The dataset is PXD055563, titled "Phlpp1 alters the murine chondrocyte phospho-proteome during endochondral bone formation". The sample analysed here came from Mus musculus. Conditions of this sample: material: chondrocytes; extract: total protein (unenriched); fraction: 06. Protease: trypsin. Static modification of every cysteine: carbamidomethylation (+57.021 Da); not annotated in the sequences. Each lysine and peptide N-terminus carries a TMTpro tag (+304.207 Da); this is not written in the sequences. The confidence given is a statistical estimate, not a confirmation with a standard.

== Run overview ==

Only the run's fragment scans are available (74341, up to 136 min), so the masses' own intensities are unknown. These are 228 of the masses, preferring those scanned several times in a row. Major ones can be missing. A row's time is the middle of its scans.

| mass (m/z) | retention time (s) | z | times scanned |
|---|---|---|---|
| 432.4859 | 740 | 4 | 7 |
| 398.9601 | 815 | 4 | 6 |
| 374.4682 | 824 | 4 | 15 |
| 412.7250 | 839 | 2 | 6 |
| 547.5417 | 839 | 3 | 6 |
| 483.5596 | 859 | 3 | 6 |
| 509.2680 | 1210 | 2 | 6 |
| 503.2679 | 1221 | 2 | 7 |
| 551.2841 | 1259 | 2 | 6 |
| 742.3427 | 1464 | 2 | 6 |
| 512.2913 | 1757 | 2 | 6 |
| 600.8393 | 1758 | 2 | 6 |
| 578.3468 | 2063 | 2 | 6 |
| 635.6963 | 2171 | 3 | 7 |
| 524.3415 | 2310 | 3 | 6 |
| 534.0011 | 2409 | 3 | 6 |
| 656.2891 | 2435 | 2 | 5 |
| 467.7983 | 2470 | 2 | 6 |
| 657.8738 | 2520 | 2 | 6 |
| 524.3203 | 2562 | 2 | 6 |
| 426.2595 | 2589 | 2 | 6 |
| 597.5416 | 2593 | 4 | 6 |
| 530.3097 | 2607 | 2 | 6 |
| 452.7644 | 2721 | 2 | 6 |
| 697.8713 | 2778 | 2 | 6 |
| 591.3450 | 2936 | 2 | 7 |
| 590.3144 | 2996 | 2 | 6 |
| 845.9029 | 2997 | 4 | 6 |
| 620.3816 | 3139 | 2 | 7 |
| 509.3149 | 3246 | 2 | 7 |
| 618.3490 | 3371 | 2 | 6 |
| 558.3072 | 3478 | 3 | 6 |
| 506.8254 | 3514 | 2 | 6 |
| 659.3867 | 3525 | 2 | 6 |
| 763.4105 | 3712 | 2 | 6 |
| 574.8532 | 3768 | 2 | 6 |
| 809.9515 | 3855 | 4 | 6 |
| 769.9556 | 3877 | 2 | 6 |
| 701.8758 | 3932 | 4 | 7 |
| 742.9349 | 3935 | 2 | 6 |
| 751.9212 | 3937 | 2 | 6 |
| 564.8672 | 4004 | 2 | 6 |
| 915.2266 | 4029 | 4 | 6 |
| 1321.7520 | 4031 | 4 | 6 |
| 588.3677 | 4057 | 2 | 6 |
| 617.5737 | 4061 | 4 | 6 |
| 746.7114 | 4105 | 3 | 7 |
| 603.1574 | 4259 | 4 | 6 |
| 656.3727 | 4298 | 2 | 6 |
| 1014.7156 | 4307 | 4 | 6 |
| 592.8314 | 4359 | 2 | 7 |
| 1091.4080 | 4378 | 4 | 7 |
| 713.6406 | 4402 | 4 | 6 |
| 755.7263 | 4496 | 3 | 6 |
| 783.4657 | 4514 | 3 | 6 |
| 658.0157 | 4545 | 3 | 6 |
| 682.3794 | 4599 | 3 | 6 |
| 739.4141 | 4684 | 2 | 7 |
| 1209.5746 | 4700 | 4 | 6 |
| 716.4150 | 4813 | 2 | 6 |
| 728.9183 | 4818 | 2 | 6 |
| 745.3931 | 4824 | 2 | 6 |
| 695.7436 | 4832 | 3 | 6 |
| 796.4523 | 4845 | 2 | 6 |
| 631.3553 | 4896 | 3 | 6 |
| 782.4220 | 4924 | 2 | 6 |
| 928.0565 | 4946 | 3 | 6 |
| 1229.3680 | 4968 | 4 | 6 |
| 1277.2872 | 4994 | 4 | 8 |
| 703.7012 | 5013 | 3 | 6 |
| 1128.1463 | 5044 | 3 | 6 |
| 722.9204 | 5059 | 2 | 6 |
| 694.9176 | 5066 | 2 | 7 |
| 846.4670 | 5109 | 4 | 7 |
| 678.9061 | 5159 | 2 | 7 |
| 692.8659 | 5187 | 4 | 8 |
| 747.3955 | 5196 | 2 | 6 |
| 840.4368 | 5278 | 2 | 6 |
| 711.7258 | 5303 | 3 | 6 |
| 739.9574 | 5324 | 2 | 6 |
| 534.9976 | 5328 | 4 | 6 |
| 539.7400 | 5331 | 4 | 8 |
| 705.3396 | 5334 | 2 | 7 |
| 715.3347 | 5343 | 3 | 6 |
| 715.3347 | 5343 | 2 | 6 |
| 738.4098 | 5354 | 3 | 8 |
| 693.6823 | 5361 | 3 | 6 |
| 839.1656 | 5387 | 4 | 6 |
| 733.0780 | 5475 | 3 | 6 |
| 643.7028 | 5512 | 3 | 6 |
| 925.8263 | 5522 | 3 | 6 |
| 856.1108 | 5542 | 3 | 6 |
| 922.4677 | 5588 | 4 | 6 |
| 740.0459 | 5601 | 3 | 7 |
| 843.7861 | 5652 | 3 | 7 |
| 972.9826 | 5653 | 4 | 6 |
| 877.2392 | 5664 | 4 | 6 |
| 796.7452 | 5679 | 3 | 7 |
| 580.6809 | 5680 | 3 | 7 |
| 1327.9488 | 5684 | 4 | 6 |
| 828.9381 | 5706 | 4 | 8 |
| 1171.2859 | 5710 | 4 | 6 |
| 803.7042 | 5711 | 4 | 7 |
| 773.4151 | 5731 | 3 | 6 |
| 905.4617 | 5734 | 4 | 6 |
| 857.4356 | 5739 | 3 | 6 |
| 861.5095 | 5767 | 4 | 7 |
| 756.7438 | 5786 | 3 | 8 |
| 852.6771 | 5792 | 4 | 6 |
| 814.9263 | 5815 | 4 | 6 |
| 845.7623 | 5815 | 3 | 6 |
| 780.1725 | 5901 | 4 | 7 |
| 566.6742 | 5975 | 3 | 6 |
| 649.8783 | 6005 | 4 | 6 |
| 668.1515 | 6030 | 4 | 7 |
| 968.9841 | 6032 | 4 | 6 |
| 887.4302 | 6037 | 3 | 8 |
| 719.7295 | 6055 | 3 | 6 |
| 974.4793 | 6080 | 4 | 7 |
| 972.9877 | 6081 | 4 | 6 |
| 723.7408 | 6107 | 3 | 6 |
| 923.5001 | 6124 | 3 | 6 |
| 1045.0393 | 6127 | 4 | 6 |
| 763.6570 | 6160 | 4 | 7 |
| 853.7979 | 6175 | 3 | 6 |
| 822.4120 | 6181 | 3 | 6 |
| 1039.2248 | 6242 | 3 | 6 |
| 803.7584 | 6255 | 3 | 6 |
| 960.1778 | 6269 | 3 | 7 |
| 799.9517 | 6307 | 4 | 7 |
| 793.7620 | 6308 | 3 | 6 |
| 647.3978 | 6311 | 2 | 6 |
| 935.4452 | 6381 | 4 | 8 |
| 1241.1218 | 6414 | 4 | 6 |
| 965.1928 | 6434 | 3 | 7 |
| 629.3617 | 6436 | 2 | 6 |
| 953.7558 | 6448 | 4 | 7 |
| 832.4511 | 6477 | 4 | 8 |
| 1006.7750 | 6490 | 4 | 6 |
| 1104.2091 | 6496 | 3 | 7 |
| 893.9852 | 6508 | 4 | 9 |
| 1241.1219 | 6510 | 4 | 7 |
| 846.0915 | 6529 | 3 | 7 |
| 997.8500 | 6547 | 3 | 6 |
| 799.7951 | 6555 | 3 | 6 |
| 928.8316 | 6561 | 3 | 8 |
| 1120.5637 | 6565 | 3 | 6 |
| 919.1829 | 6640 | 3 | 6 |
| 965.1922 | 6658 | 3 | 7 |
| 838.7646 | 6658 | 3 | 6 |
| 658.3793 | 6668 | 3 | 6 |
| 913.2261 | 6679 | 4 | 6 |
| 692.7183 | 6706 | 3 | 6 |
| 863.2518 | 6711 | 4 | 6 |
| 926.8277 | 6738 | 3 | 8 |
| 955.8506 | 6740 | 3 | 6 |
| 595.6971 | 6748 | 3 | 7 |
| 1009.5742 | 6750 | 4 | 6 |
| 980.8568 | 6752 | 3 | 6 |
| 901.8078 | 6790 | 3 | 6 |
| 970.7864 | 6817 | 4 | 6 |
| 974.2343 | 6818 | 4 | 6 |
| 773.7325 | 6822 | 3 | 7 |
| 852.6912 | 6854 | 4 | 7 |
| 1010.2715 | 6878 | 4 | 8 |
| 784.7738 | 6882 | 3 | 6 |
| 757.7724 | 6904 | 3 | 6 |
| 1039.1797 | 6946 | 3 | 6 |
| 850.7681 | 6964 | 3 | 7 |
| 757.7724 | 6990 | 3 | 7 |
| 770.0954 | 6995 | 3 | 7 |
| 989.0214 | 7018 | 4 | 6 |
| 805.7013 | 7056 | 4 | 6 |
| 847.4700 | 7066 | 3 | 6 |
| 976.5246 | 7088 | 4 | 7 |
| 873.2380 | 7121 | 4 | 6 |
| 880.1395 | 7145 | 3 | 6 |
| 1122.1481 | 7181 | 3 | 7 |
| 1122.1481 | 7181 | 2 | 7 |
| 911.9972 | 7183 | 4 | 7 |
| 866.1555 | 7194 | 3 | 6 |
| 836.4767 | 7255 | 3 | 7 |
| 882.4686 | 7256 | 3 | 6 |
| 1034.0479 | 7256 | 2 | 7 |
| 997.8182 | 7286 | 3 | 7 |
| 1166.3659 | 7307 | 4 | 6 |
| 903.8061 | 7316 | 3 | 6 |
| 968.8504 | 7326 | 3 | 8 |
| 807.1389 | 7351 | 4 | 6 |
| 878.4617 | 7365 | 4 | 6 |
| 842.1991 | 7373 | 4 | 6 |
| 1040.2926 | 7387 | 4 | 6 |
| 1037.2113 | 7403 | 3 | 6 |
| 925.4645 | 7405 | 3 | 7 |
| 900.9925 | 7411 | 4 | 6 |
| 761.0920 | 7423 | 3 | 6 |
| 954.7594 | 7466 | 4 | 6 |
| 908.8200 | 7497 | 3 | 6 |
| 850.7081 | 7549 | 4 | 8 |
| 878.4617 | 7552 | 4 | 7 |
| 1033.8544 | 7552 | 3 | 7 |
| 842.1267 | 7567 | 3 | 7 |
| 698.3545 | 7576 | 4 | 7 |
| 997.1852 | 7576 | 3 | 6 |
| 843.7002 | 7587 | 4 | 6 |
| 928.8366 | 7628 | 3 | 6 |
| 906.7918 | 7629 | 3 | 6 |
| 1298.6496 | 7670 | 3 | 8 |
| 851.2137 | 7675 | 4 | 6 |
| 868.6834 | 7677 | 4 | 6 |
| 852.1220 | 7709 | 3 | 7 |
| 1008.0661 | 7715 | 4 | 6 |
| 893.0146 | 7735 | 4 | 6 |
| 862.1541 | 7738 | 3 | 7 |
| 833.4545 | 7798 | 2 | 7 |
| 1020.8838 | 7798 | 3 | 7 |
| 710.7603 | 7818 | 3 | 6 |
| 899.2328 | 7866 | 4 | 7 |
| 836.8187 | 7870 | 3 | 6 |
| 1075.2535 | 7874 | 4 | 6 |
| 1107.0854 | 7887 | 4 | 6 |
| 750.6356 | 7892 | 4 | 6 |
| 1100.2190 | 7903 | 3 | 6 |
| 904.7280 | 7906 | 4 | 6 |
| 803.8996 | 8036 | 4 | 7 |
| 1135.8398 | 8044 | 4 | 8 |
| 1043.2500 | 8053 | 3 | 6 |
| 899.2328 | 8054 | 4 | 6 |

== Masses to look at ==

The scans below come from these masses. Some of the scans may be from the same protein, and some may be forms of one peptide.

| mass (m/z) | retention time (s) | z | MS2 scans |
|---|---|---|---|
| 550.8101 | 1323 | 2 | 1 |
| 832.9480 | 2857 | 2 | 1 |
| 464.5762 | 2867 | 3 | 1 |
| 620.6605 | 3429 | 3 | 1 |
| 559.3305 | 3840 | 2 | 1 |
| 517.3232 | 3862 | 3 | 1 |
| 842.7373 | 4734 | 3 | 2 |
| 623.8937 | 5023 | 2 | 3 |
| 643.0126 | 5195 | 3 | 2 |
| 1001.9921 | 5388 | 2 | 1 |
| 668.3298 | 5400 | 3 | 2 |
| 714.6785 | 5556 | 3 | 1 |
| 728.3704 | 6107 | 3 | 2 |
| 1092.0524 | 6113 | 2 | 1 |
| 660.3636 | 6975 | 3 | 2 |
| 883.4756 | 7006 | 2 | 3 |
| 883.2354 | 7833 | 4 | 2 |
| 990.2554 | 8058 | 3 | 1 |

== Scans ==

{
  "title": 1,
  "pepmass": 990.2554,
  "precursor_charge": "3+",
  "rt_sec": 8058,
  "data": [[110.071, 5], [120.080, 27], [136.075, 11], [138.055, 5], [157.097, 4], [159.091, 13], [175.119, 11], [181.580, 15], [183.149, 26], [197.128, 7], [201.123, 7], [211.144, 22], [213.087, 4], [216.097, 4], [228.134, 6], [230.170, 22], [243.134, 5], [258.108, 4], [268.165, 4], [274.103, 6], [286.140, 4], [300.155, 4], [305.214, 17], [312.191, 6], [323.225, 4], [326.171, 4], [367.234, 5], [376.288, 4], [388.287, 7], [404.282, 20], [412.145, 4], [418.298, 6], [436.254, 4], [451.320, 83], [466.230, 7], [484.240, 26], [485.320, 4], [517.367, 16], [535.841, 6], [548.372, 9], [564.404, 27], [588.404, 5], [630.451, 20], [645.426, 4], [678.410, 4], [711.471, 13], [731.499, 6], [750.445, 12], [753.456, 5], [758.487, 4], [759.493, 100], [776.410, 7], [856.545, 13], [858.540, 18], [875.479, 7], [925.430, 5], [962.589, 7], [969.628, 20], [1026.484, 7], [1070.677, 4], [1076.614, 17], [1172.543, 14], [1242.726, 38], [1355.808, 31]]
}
Call: VILEPLTGDLPIVGAVSMFFIK picked at isotope +1 (high, 99%)
Protein: Extended synaptotagmin-1 (Esyt1, Q3U7R1)
Assigned peaks: 120.080 [imm(F)]; 157.097 [internal VG]; 183.149 [internal PL-CO]; 211.144 [internal PL]; 228.134 [internal VGA]; 243.134 [internal LE]; 274.103 [internal TGD]; 286.140 [internal GDL]; 305.214 [cleaved tag]; 312.191 [internal PLT]; 326.171 [internal DLP]; 367.234 [internal PIVG]; 376.288 [a1]; 404.282 [b1]; 451.320 [y1]; 484.240 [internal PLTGD]; 517.367 [b2]; 564.404 [y2]; 630.451 [b3]; 711.471 [y3]; 731.499 [a4]; 759.493 [b4]; 856.545 [b5]; 858.540 [y4]; 969.628 [b6]; 1070.677 [b7]; 1076.614 [y6]; 1242.726 [b9]; 1355.808 [b10]

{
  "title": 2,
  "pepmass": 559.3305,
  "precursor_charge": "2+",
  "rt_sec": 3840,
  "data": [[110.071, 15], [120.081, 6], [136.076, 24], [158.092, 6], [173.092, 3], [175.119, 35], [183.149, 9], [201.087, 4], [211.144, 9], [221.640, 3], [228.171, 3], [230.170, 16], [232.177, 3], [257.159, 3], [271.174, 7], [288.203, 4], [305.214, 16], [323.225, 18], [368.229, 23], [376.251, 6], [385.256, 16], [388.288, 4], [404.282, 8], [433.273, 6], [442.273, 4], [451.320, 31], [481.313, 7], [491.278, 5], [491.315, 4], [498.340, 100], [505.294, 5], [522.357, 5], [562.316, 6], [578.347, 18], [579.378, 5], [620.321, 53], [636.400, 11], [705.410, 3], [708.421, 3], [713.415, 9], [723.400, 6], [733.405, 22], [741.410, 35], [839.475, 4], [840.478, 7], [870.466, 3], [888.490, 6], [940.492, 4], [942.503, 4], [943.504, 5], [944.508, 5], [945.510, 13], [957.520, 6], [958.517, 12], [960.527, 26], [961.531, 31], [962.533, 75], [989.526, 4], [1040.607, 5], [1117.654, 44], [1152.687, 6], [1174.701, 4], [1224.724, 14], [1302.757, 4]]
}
Call: AEDLPLR (high, 99%)
Protein: Extended synaptotagmin-1 (Esyt1, Q3U7R1)
Assigned peaks: 158.092 [y1-NH3]; 175.119 [y1]; 271.174 [y2-NH3]; 288.203 [y2]; 305.214 [cleaved tag]; 368.229 [y3-NH3]; 376.251 [b1]; 385.256 [y3]; 481.313 [y4-NH3]; 498.340 [y4]; 505.294 [b2]; 620.321 [b3]; 705.410 [a4]; 733.405 [b4]; 1117.654 [parent]
Further peaks fit a co-eluting peptide: VSSYVAEGGAK, charge 3, m/z 559.32; its peaks: 451.320 [y1]; 491.315 [b2]; 522.357 [y2]; 578.347 [b3]; 579.378 [y3]; 636.400 [y4]; 741.410 [b4]; 840.478 [b5]

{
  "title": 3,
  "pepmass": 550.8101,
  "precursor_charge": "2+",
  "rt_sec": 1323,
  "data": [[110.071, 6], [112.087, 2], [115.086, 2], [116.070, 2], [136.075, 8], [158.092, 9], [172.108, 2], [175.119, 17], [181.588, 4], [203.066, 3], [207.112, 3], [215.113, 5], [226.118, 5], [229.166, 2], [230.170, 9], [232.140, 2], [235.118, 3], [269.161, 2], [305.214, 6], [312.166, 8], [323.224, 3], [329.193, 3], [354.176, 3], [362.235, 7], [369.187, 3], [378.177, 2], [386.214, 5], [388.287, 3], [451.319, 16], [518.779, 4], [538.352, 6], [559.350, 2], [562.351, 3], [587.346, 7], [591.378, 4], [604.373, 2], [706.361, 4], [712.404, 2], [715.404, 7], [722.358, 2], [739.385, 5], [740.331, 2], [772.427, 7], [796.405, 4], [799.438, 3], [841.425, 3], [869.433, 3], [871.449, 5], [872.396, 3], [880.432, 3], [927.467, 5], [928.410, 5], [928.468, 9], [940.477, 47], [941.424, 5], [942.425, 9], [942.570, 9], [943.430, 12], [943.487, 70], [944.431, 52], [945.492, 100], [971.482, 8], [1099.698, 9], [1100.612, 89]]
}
Call: GPQQGPGR (fairly high, 90%)
Protein: Calpain-15 (Capn15, Q9JLG8)
Assigned peaks: 112.087 [imm(R-NH3)]; 158.092 [y1-NH3]; 175.119 [y1]; 215.113 [y2-NH3]; 232.140 [y2]; 305.214 [cleaved tag]; 312.166 [y3-NH3]; 329.193 [y3]; 362.235 [b1]; 369.187 [y4-NH3]; 386.214 [y4]; 559.350 [a3]; 587.346 [b3]; 715.404 [b4]; 722.358 [y7-NH3]; 739.385 [y7]; 772.427 [b5]; 1100.612 [parent]

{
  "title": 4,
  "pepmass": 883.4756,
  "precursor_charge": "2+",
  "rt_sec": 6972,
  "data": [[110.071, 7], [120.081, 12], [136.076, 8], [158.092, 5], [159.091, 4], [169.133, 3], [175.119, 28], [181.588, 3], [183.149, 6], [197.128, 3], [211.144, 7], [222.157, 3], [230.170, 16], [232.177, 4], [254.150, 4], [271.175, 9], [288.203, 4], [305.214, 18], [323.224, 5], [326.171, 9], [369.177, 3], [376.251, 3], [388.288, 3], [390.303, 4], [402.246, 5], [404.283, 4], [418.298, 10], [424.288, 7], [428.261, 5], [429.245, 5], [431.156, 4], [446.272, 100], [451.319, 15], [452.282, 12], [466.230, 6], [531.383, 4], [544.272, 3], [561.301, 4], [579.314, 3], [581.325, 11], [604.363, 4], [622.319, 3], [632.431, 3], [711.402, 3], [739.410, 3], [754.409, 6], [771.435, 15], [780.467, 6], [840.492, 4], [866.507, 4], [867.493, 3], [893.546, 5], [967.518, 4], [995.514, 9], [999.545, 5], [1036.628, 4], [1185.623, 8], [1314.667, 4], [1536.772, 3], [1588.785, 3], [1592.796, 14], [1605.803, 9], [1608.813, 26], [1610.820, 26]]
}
Call: FEWDLPLDGTLR (high, 99%)
Protein: Extended synaptotagmin-1 (Esyt1, Q3U7R1)
Assigned peaks: 120.081 [imm(F)]; 158.092 [y1-NH3]; 159.091 [imm(W)]; 175.119 [y1]; 183.149 [internal LP-CO]; 211.144 [internal LP]; 271.175 [y2-NH3]; 288.203 [y2]; 305.214 [cleaved tag]; 326.171 [internal DLP]; 424.288 [a1]; 428.261 [y4-H2O]; 429.245 [y4-NH3]; 431.156 [internal EWD]; 446.272 [y4]; 452.282 [b1]; 544.272 [y5-NH3]; 561.301 [y5]; 581.325 [b2]; 739.410 [a3]; 754.409 [y7-NH3]; 771.435 [y7]; 866.507 [y8-H2O]; 867.493 [y8-NH3]; 967.518 [a5]; 995.514 [b5]; 999.545 [y9]; 1185.623 [y10]; 1314.667 [y11]

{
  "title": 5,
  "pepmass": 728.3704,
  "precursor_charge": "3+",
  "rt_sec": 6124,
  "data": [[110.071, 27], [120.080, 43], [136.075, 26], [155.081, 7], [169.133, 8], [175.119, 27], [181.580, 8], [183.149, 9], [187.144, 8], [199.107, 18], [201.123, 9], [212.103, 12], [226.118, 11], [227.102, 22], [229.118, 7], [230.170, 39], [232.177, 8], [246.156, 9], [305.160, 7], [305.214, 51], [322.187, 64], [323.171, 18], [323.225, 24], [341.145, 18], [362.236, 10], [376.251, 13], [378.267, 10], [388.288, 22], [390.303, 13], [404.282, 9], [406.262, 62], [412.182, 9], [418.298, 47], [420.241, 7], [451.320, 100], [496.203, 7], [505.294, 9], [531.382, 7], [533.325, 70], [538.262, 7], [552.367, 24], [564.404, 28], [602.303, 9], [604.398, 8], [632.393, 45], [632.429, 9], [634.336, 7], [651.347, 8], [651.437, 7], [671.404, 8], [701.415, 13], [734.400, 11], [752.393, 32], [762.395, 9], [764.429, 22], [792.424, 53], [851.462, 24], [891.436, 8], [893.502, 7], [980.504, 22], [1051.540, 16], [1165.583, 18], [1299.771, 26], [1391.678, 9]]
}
Call: IDVCPENAEVTLTDFR (high, 99%)
Protein: Cartilage oligomeric matrix protein (Comp, Q9R0G6)
Assigned peaks: 120.080 [imm(F)]; 175.119 [y1]; 305.160 [y2-NH3]; 305.214 [cleaved tag]; 322.187 [y2]; 341.145 [internal PEN]; 390.303 [a1]; 412.182 [internal PENA]; 418.298 [b1]; 533.325 [b2]; 538.262 [y4]; 604.398 [a3]; 632.393 [b3]; 651.347 [y5]; 752.393 [y6]; 764.429 [a4]; 792.424 [b4]; 851.462 [y7]; 980.504 [y8]; 1051.540 [y9]; 1165.583 [y10]; 1391.678 [y12]

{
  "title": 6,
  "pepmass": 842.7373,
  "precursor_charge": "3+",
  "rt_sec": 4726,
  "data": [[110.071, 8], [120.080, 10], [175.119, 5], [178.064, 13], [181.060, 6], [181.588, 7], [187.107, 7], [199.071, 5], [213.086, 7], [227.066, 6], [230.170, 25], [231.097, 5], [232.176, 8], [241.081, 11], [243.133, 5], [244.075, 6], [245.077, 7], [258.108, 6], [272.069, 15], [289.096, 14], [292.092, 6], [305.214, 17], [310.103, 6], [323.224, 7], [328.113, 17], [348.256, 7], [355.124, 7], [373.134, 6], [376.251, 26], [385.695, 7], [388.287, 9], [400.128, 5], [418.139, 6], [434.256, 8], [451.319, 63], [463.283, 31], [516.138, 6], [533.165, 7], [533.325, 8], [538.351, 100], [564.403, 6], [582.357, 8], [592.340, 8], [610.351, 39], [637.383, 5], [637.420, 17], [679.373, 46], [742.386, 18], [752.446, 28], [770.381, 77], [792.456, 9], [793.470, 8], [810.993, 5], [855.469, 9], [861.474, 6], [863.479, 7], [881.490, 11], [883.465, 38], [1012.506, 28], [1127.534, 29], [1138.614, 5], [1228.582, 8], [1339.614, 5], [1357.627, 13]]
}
Call: ASFCLEDTECQEDVSK (high, 99%)
Protein: Lysyl oxidase homolog 3 (Loxl3, Q9Z175)
Assigned peaks: 120.080 [imm(F)]; 187.107 [internal VS]; 213.086 [internal TE-H2O]; 227.066 [internal ED-H2O]; 231.097 [internal TE]; 243.133 [internal LE]; 245.077 [internal ED]; 258.108 [internal QE]; 289.096 [internal CQ]; 305.214 [cleaved tag]; 348.256 [a1]; 355.124 [internal QED-H2O]; 373.134 [internal QED]; 376.251 [b1]; 400.128 [internal ECQ-H2O]; 418.139 [internal ECQ]; 451.319 [y1]; 463.283 [b2]; 533.165 [internal CQED]; 538.351 [y2]; 582.357 [a3]; 592.340 [b3-H2O]; 610.351 [b3]; 637.420 [y3]; 742.386 [a4]; 752.446 [y4]; 770.381 [b4]; 855.469 [a5]; 863.479 [y5-H2O]; 881.490 [y5]; 883.465 [b5]; 1012.506 [b6]; 1127.534 [b7]; 1228.582 [b8]; 1339.614 [b9-H2O]; 1357.627 [b9]

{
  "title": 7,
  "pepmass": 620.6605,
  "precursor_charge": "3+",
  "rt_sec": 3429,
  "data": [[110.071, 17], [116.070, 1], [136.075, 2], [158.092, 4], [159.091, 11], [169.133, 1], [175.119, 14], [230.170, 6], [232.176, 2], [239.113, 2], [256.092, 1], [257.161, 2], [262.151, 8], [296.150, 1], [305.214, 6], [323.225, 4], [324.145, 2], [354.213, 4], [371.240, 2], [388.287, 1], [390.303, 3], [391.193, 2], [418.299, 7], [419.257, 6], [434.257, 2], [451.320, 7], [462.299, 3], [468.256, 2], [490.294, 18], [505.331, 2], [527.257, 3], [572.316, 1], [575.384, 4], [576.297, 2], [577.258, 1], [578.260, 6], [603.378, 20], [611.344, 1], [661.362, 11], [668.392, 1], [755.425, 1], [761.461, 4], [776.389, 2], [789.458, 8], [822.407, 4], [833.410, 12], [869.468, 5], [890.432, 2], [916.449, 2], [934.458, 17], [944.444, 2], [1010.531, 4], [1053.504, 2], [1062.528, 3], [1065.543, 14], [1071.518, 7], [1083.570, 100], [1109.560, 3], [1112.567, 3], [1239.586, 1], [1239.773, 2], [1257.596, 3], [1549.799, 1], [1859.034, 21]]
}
Call: NALWHTGDTASQVR (high, 99%)
Protein: Cartilage oligomeric matrix protein (Comp, Q9R0G6)
Assigned peaks: 110.071 [imm(H)]; 158.092 [y1-NH3]; 159.091 [imm(W)]; 175.119 [y1]; 239.113 [internal HT]; 257.161 [y2-NH3]; 296.150 [internal WH-CO]; 305.214 [cleaved tag]; 324.145 [internal WH]; 419.257 [b1]; 462.299 [a2]; 490.294 [b2]; 527.257 [y10-H2O^2]; 575.384 [a3]; 603.378 [b3]; 661.362 [y6]; 761.461 [a4]; 776.389 [y7]; 789.458 [b4]; 833.410 [y8]; 916.449 [y9-H2O]; 934.458 [y9]; 1010.531 [b6-NH3]; 1053.504 [y10-H2O]; 1071.518 [y10]; 1239.586 [y11-H2O]; 1257.596 [y11]

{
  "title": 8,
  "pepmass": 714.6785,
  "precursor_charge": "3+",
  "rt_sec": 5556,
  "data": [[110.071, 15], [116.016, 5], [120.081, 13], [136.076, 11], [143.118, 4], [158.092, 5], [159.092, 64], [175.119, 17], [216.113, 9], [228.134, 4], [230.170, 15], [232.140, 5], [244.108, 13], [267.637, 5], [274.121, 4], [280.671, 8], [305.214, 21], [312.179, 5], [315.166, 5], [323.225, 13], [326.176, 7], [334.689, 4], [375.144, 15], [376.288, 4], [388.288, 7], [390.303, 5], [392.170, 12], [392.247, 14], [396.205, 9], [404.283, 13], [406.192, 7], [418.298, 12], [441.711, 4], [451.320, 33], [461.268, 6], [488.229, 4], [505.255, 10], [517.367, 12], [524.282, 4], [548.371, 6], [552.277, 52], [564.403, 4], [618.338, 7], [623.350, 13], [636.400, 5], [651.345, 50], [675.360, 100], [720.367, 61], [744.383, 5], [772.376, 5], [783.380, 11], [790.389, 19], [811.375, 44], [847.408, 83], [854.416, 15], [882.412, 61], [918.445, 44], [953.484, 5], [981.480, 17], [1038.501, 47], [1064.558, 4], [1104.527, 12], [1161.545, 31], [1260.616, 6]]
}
Call: SCVCAVGWAGN[Deamidated]GLLCGR (high, 99%)
Protein: Cartilage oligomeric matrix protein (Comp, Q9R0G6)
Assigned peaks: 158.092 [y1-NH3]; 159.092 [imm(W)]; 175.119 [y1]; 216.113 [internal GW-CO]; 228.134 [internal AVG]; 232.140 [y2]; 244.108 [internal GW]; 274.121 [internal LC]; 305.214 [cleaved tag]; 375.144 [y3-NH3]; 392.170 [y3]; 392.247 [b1]; 488.229 [y4-NH3]; 505.255 [y4]; 524.282 [a2]; 552.277 [b2]; 618.338 [y5]; 623.350 [a3]; 651.345 [b3]; 675.360 [y6]; 783.380 [a4]; 790.389 [y7]; 811.375 [b4]; 847.408 [y8]; 854.416 [a5]; 882.412 [b5]; 918.445 [y9]; 953.484 [a6]; 981.480 [b6]; 1038.501 [b7]; 1104.527 [y10]; 1161.545 [y11]; 1260.616 [y12]

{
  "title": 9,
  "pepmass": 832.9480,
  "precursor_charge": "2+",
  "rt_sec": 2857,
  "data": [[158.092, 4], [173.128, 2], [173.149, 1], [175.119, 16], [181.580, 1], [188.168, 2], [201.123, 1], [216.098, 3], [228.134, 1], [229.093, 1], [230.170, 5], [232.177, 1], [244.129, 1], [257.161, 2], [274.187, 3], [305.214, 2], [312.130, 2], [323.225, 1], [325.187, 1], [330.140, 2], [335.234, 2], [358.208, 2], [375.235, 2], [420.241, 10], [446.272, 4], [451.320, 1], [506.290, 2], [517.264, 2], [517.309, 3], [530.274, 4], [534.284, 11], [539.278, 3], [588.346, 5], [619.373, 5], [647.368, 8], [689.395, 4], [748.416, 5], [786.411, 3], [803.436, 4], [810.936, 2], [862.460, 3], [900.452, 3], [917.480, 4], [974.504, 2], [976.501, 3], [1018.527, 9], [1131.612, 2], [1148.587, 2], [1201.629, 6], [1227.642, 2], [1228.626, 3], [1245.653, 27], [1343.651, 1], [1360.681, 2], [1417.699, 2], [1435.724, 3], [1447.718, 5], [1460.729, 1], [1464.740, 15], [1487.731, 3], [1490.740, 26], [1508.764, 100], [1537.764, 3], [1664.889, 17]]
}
Call: DNITNNTAAATVR (high, 99%)
Protein: Protein MON2 homolog (Mon2, Q80TL7)
Assigned peaks: 158.092 [y1-NH3]; 173.128 [internal TV-CO]; 175.119 [y1]; 201.123 [internal TV]; 216.098 [internal TN]; 228.134 [internal NI]; 229.093 [internal NN]; 244.129 [internal TAA]; 257.161 [y2-NH3]; 274.187 [y2]; 305.214 [cleaved tag]; 312.130 [internal TNN-H2O]; 330.140 [internal TNN]; 358.208 [y3-NH3]; 375.235 [y3]; 420.241 [b1]; 446.272 [y4]; 506.290 [a2]; 517.309 [y5]; 534.284 [b2]; 588.346 [y6]; 619.373 [a3]; 647.368 [b3]; 689.395 [y7]; 748.416 [b4]; 786.411 [y8-NH3]; 803.436 [y8]; 862.460 [b5]; 900.452 [y9-NH3]; 917.480 [y9]; 976.501 [b6]; 1018.527 [y10]; 1131.612 [y11]; 1148.587 [b8]; 1227.642 [y12-H2O]; 1228.626 [y12-NH3]; 1245.653 [y12]; 1664.889 [parent]

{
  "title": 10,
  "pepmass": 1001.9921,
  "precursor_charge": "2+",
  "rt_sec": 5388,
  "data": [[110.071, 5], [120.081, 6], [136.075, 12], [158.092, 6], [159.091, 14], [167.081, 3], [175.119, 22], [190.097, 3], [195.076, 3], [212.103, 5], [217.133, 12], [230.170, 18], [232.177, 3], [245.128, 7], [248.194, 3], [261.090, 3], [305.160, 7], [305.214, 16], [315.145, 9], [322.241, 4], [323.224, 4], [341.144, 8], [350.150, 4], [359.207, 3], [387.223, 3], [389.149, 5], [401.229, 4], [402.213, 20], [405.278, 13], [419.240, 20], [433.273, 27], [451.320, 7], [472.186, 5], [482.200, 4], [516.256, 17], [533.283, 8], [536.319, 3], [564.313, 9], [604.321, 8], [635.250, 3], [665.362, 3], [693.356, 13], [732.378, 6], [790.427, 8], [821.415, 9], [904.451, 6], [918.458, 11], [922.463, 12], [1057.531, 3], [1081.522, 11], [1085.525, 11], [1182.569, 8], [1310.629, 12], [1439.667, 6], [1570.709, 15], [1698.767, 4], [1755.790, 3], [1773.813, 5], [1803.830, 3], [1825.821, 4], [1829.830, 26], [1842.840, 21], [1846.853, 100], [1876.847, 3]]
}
Call: QMEQTYWQANPFR (high, 99%)
Protein: Cartilage oligomeric matrix protein (Comp, Q9R0G6)
Assigned peaks: 120.081 [imm(F)]; 136.075 [imm(Y)]; 158.092 [y1-NH3]; 159.091 [imm(W)]; 175.119 [y1]; 212.103 [internal NP]; 217.133 [internal PF-CO]; 245.128 [internal PF]; 261.090 [internal ME]; 305.160 [y2-NH3]; 305.214 [cleaved tag]; 315.145 [internal WQ]; 350.150 [internal YW]; 389.149 [internal MEQ]; 401.229 [y3-H2O]; 402.213 [y3-NH3]; 405.278 [a1]; 419.240 [y3]; 433.273 [b1]; 516.256 [y4-NH3]; 533.283 [y4]; 536.319 [a2]; 564.313 [b2]; 604.321 [y5]; 665.362 [a3]; 693.356 [b3]; 732.378 [y6]; 821.415 [b4]; 904.451 [b5-H2O]; 918.458 [y7]; 922.463 [b5]; 1057.531 [a6]; 1081.522 [y8]; 1085.525 [b6]; 1182.569 [y9]; 1310.629 [y10]; 1439.667 [y11]; 1570.709 [y12]

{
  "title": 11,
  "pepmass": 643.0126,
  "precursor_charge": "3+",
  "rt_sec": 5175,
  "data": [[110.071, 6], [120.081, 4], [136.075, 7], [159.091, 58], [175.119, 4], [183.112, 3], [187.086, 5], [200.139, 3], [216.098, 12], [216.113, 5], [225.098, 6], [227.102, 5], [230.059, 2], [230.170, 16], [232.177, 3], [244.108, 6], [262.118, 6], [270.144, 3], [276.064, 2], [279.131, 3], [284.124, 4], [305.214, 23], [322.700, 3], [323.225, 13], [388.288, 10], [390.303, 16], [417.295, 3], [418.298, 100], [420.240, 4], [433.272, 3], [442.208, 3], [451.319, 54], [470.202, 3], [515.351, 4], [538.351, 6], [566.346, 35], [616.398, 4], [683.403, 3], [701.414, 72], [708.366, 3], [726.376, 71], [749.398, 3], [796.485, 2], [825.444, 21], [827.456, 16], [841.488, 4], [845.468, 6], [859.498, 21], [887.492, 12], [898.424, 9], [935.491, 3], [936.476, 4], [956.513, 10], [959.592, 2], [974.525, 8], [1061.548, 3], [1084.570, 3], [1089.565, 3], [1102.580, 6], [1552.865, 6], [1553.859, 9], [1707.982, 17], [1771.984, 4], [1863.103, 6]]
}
Call: LPEGWSQVCDK (high, 99%)
Protein: Lysyl oxidase homolog 3 (Loxl3, Q9Z175)
Assigned peaks: 159.091 [imm(W)]; 216.098 [internal SQ]; 216.113 [internal GW-CO]; 227.102 [internal PE]; 244.108 [internal GW]; 276.064 [internal CD]; 284.124 [internal PEG]; 305.214 [cleaved tag]; 390.303 [a1]; 418.298 [b1]; 451.319 [y1]; 470.202 [internal PEGW]; 515.351 [b2]; 566.346 [y2]; 616.398 [a3]; 683.403 [b4-H2O]; 701.414 [b4]; 708.366 [y3-H2O]; 726.376 [y3]; 825.444 [y4]; 859.498 [a5]; 887.492 [b5]; 935.491 [y5-H2O]; 936.476 [y5-NH3]; 956.513 [b6-H2O]; 974.525 [b6]; 1084.570 [b7-H2O]; 1102.580 [b7]

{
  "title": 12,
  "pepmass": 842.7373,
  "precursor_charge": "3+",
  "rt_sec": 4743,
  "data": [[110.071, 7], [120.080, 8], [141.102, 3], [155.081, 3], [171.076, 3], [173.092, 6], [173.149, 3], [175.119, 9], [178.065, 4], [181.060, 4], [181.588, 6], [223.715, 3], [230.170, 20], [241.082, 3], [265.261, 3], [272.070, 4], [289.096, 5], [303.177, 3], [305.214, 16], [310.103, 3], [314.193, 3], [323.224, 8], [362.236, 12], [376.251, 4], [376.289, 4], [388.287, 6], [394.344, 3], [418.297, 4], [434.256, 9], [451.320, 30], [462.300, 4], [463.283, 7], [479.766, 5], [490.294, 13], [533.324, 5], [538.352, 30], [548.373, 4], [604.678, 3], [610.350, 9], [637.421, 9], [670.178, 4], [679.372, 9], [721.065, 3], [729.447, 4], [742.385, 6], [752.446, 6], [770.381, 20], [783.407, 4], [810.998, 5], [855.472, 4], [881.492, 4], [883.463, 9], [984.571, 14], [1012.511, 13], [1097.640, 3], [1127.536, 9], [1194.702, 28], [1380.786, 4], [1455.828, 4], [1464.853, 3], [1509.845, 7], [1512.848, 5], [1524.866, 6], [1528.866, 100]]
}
Same precursor as scan 6 and at about the same time. Recurring here: that scan's b5, b6, b7, y1, y2, y3, y4 and y5.
Call: ASFCLEDTECQEDVSK (high, 99%)
Protein: Lysyl oxidase homolog 3 (Loxl3, Q9Z175)
Assigned peaks: 120.080 [imm(F)]; 305.214 [cleaved tag]; 376.251 [b1]; 451.320 [y1]; 463.283 [b2]; 538.352 [y2]; 610.350 [b3]; 637.421 [y3]; 742.385 [a4]; 752.446 [y4]; 770.381 [b4]; 855.472 [a5]; 881.492 [y5]; 883.463 [b5]; 1012.511 [b6]; 1127.536 [b7]

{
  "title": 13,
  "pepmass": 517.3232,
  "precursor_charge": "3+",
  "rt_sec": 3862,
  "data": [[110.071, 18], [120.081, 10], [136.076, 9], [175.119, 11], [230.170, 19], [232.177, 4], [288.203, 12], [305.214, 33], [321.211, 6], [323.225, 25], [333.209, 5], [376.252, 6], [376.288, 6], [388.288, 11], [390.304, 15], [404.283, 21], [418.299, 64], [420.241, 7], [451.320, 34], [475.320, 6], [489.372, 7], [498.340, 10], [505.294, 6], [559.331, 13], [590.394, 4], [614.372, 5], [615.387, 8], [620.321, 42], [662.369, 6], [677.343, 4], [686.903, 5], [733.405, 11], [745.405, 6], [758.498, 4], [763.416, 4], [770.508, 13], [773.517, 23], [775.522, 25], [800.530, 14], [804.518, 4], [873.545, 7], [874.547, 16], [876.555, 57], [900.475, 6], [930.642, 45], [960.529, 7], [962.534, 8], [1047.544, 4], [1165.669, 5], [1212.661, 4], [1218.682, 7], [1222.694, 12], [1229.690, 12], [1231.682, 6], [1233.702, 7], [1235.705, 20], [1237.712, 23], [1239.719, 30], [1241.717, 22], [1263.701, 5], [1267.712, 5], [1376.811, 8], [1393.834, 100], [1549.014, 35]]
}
Compared with scan 2, the neutral mass is about 432.30 Da heavier. Recurring here: scan 2's b1, b2, b3 and b4. Shifted by that mass: scan 2's y4 to 930.642 (y5 here).
Call: AEDLPLRK (fairly high, 95%)
Protein: Extended synaptotagmin-1 (Esyt1, Q3U7R1)
Assigned peaks: 305.214 [cleaved tag]; 376.252 [b1]; 451.320 [y1]; 505.294 [b2]; 590.394 [y2-NH3]; 620.321 [b3]; 733.405 [b4]; 800.530 [y4-NH3]; 930.642 [y5]

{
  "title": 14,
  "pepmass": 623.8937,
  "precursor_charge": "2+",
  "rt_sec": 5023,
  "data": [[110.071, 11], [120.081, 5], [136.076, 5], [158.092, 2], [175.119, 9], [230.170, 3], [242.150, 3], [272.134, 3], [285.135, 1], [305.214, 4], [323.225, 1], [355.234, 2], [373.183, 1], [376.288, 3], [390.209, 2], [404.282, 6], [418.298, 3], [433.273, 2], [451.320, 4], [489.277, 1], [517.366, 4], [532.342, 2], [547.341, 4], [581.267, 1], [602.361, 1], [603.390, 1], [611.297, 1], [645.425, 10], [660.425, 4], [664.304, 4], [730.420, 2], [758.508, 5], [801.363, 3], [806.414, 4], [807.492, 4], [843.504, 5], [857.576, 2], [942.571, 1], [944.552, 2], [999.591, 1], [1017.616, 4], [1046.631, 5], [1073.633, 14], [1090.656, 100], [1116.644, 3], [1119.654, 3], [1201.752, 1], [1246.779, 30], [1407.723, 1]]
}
Call: VLQIVTNR (high, 99%)
Protein: AP-2 complex subunit alpha-1 (Ap2a1, P17426)
Assigned peaks: 158.092 [y1-NH3]; 175.119 [y1]; 272.134 [y2-NH3]; 305.214 [cleaved tag]; 373.183 [y3-NH3]; 376.288 [a1]; 390.209 [y3]; 404.282 [b1]; 489.277 [y4]; 517.366 [b2]; 602.361 [y5]; 645.425 [b3]; 730.420 [y6]; 758.508 [b4]; 843.504 [y7]; 857.576 [b5]; 1246.779 [parent]

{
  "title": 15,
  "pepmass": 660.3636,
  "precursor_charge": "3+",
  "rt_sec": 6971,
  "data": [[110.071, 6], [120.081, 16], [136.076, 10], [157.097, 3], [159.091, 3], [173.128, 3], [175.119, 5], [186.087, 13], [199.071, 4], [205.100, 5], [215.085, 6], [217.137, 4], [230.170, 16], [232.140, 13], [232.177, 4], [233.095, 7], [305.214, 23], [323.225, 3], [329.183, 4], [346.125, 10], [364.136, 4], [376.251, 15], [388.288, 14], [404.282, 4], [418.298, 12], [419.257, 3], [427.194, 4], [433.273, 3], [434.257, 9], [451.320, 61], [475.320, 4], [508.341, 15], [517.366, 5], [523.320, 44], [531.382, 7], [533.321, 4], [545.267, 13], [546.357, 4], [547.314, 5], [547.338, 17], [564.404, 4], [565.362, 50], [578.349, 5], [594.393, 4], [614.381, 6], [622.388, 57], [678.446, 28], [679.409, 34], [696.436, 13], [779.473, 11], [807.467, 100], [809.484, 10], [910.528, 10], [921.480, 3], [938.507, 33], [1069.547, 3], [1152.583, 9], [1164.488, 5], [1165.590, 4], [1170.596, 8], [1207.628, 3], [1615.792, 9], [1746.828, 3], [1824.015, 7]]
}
Call: AFVGQMMTMLNK (high, 99%)
Protein: Protein MON2 homolog (Mon2, Q80TL7)
Assigned peaks: 120.081 [imm(F)]; 157.097 [internal VG]; 186.087 [internal GQ]; 205.100 [internal MT-CO]; 215.085 [internal MT-H2O]; 233.095 [internal MT]; 305.214 [cleaved tag]; 346.125 [internal MMT-H2O]; 364.136 [internal MMT]; 376.251 [b1]; 451.320 [y1]; 523.320 [b2]; 565.362 [y2]; 594.393 [a3]; 622.388 [b3]; 678.446 [y3]; 679.409 [b4]; 779.473 [a5]; 807.467 [b5]; 809.484 [y4]; 910.528 [y5]; 921.480 [b6-NH3]; 938.507 [b6]; 1069.547 [b7]; 1152.583 [b8-H2O]; 1170.596 [b8]

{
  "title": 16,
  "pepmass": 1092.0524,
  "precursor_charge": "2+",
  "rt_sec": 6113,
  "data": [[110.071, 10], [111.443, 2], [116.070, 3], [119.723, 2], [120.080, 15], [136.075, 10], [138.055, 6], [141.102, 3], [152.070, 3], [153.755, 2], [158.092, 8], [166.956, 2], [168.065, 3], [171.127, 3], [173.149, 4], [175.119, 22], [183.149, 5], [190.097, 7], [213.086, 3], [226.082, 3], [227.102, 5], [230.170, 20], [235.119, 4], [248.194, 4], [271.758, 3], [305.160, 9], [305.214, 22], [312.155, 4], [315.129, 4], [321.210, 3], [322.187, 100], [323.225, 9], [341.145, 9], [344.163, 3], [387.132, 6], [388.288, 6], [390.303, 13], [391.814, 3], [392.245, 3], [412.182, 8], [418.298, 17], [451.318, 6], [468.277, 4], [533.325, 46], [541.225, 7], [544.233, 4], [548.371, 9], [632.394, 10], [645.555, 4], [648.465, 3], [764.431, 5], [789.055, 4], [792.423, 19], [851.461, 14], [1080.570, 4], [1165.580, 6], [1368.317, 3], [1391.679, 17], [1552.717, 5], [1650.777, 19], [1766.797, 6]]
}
The same neutral mass as scan 5, at another charge and at about the same time. Shared peaks include scan 5's b2, b3, b4, y1, y2, y7, y10 and y12.
Call: IDVCPENAEVTLTDFR (high, 99%)
Protein: Cartilage oligomeric matrix protein (Comp, Q9R0G6)
Assigned peaks: 120.080 [imm(F)]; 158.092 [y1-NH3]; 175.119 [y1]; 227.102 [internal PE]; 305.160 [y2-NH3]; 305.214 [cleaved tag]; 315.129 [internal ENA]; 322.187 [y2]; 341.145 [internal PEN]; 387.132 [internal CPE]; 390.303 [a1]; 412.182 [internal PENA]; 418.298 [b1]; 533.325 [b2]; 541.225 [internal PENAE]; 632.394 [b3]; 764.431 [a4]; 792.423 [b4]; 851.461 [y7]; 1165.580 [y10]; 1391.679 [y12]; 1650.777 [y14]

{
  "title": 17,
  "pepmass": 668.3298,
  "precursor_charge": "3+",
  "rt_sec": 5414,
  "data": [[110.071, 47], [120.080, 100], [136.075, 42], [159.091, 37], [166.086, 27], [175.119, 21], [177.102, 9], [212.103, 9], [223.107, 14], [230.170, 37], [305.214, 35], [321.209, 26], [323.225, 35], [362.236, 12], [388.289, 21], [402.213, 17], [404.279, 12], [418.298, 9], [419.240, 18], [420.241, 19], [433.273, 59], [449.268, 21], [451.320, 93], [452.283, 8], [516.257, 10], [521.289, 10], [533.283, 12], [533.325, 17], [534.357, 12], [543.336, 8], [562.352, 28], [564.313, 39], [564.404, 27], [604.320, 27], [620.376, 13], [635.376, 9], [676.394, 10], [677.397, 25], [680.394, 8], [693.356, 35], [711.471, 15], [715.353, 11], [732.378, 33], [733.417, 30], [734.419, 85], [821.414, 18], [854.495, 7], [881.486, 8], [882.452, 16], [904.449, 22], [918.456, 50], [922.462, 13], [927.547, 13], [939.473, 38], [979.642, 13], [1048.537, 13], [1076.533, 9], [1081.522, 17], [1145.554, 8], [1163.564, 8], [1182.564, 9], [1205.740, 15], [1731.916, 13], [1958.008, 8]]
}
The same neutral mass as scan 10, at another charge and at about the same time. Shared peaks include that scan's y1, y3, y4, y5, y6, y7, y8 and y9.
Call: QMEQTYWQANPFR (high, 99%)
Protein: Cartilage oligomeric matrix protein (Comp, Q9R0G6)
Assigned peaks: 120.080 [imm(F)]; 136.075 [imm(Y)]; 159.091 [imm(W)]; 175.119 [y1]; 305.214 [cleaved tag]; 402.213 [y3-NH3]; 419.240 [y3]; 433.273 [b1]; 516.257 [y4-NH3]; 533.283 [y4]; 564.313 [b2]; 604.320 [y5]; 693.356 [b3]; 715.353 [y6-NH3]; 732.378 [y6]; 821.414 [b4]; 904.449 [b5-H2O]; 918.456 [y7]; 922.462 [b5]; 1081.522 [y8]; 1182.564 [y9]

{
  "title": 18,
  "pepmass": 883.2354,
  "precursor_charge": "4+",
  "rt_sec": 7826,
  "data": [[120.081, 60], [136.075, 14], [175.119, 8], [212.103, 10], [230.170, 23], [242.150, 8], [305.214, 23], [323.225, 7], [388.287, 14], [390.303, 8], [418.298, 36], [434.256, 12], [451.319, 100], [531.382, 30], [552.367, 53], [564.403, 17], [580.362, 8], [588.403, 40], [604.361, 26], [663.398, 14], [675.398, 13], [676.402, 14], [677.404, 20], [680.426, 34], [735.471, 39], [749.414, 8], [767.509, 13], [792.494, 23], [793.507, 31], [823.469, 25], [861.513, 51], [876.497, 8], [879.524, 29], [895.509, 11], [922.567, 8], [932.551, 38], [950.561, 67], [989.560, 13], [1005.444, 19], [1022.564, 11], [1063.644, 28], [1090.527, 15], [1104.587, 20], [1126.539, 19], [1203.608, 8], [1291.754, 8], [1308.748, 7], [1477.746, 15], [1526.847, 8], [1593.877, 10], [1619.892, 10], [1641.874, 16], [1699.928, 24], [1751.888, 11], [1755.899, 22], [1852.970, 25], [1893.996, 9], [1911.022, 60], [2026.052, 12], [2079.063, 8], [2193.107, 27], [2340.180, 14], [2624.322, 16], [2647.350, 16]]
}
Call: LLGFGSALLDNVDPNPENFVGAGIIQTK + a sodium ion in place of a proton (+21.982 Da) (site open) (fairly high, 90%)
Protein: AP-2 complex subunit alpha-1 (Ap2a1, P17426)
Assigned peaks: 120.081 [imm(F)]; 212.103 [internal PN]; 242.150 [internal IQ]; 305.214 [cleaved tag]; 390.303 [a1]; 418.298 [b1]; 451.319 [y1]; 531.382 [b2]; 552.367 [y2]; 588.403 [b3]; 663.398 [y3-NH3]; 680.426 [y3]; 735.471 [b4]; 792.494 [b5]; 793.507 [y4]; 861.513 [b6-H2O]; 879.524 [b6]; 922.567 [a7]; 932.551 [b7-H2O]; 950.561 [b7]; 1063.644 [b8]; 1291.754 [b10]; 1619.892 [b13]; 1699.928 [y13]; 1893.996 [y15-NH3]; 1911.022 [y15]; 2026.052 [y16]; 2079.063 [b17]; 2193.107 [b18]; 2340.180 [b19]; 2624.322 [b23]

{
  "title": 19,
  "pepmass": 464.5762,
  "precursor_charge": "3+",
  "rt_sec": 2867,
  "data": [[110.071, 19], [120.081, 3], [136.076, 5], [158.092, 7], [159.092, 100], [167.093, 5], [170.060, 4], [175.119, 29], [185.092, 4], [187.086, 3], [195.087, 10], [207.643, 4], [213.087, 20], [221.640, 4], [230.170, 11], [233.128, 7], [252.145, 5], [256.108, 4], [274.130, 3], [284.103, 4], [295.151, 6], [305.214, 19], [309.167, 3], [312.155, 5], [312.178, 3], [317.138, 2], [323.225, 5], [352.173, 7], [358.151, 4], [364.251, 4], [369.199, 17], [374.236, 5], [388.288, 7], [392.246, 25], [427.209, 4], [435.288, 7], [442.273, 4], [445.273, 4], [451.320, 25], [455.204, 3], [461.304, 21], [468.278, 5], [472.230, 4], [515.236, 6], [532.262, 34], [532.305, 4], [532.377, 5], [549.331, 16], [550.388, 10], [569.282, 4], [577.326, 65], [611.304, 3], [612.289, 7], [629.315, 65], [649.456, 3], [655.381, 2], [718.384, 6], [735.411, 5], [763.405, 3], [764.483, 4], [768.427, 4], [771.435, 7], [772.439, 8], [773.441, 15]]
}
Call: SANWPYGHR (high, 99%)
Protein: Lysyl oxidase homolog 3 (Loxl3, Q9Z175)
Assigned peaks: 110.071 [imm(H)]; 136.076 [imm(Y)]; 158.092 [y1-NH3]; 159.092 [imm(W)]; 167.093 [internal GH-CO]; 175.119 [y1]; 195.087 [internal GH]; 295.151 [y2-NH3]; 305.214 [cleaved tag]; 312.178 [y2]; 352.173 [y3-NH3]; 358.151 [internal YGH]; 364.251 [a1]; 369.199 [y3]; 392.246 [b1]; 435.288 [a2]; 445.273 [b2-H2O]; 455.204 [internal PYGH]; 515.236 [y4-NH3]; 532.262 [y4]; 549.331 [a3]; 577.326 [b3]; 612.289 [y5-NH3]; 629.315 [y5]; 735.411 [a4]; 763.405 [b4]

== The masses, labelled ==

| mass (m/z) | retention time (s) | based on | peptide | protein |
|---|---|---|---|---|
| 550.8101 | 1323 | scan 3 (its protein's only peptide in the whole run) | GPQQGPGR | Capn15 (rests on one peptide) |
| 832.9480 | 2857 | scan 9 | DNITNNTAAATVR | Mon2 |
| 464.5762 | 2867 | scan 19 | SANWPYGHR | Loxl3 |
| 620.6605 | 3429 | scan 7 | NALWHTGDTASQVR | Comp |
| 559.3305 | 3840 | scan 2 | AEDLPLR | Esyt1 |
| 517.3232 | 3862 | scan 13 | AEDLPLRK | Esyt1 |
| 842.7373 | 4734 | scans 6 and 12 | ASFCLEDTECQEDVSK | Loxl3 |
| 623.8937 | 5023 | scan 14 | VLQIVTNR | Ap2a1 |
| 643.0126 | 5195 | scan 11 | LPEGWSQVCDK | Loxl3 |
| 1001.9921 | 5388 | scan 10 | QMEQTYWQANPFR | Comp |
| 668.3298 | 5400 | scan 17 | QMEQTYWQANPFR | Comp |
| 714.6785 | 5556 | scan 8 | SCVCAVGWAGN[Deamidated]GLLCGR | Comp |
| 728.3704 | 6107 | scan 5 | IDVCPENAEVTLTDFR | Comp |
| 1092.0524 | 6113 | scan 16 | IDVCPENAEVTLTDFR | Comp |
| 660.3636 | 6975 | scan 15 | AFVGQMMTMLNK | Mon2 |
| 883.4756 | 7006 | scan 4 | FEWDLPLDGTLR | Esyt1 |
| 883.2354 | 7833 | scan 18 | LLGFGSALLDNVDPNPENFVGAGIIQTK + a sodium ion in place of a proton (+21.982 Da) (site open) | Ap2a1 |
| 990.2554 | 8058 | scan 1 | VILEPLTGDLPIVGAVSMFFIK picked at isotope +1 | Esyt1 |

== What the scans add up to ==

- Scans 1, 2, 4 and 13: 4 peptides of Extended synaptotagmin-1 (Esyt1, Q3U7R1). These scans cover residues 235-256, 794-801 and 1029-1040 of its 1092 residues.
- Scans 5, 7, 8, 10, 16 and 17: 4 peptides of Cartilage oligomeric matrix protein (Comp, Q9R0G6). These scans cover residues 250-266, 515-530, 614-626 and 650-663 of its 755 residues.
- Scans 6, 11, 12 and 19: 3 peptides of Lysyl oxidase homolog 3 (Loxl3, Q9Z175). These scans cover residues 194-204, 568-576 and 636-651 of its 754 residues.
- Scans 9 and 15: 2 peptides of Protein MON2 homolog (Mon2, Q80TL7). These scans cover residues 158-170 and 1542-1553 of its 1715 residues.
- Scans 14 and 18: 2 peptides of AP-2 complex subunit alpha-1 (Ap2a1, P17426). These scans cover residues 465-472 and 908-935 of its 977 residues.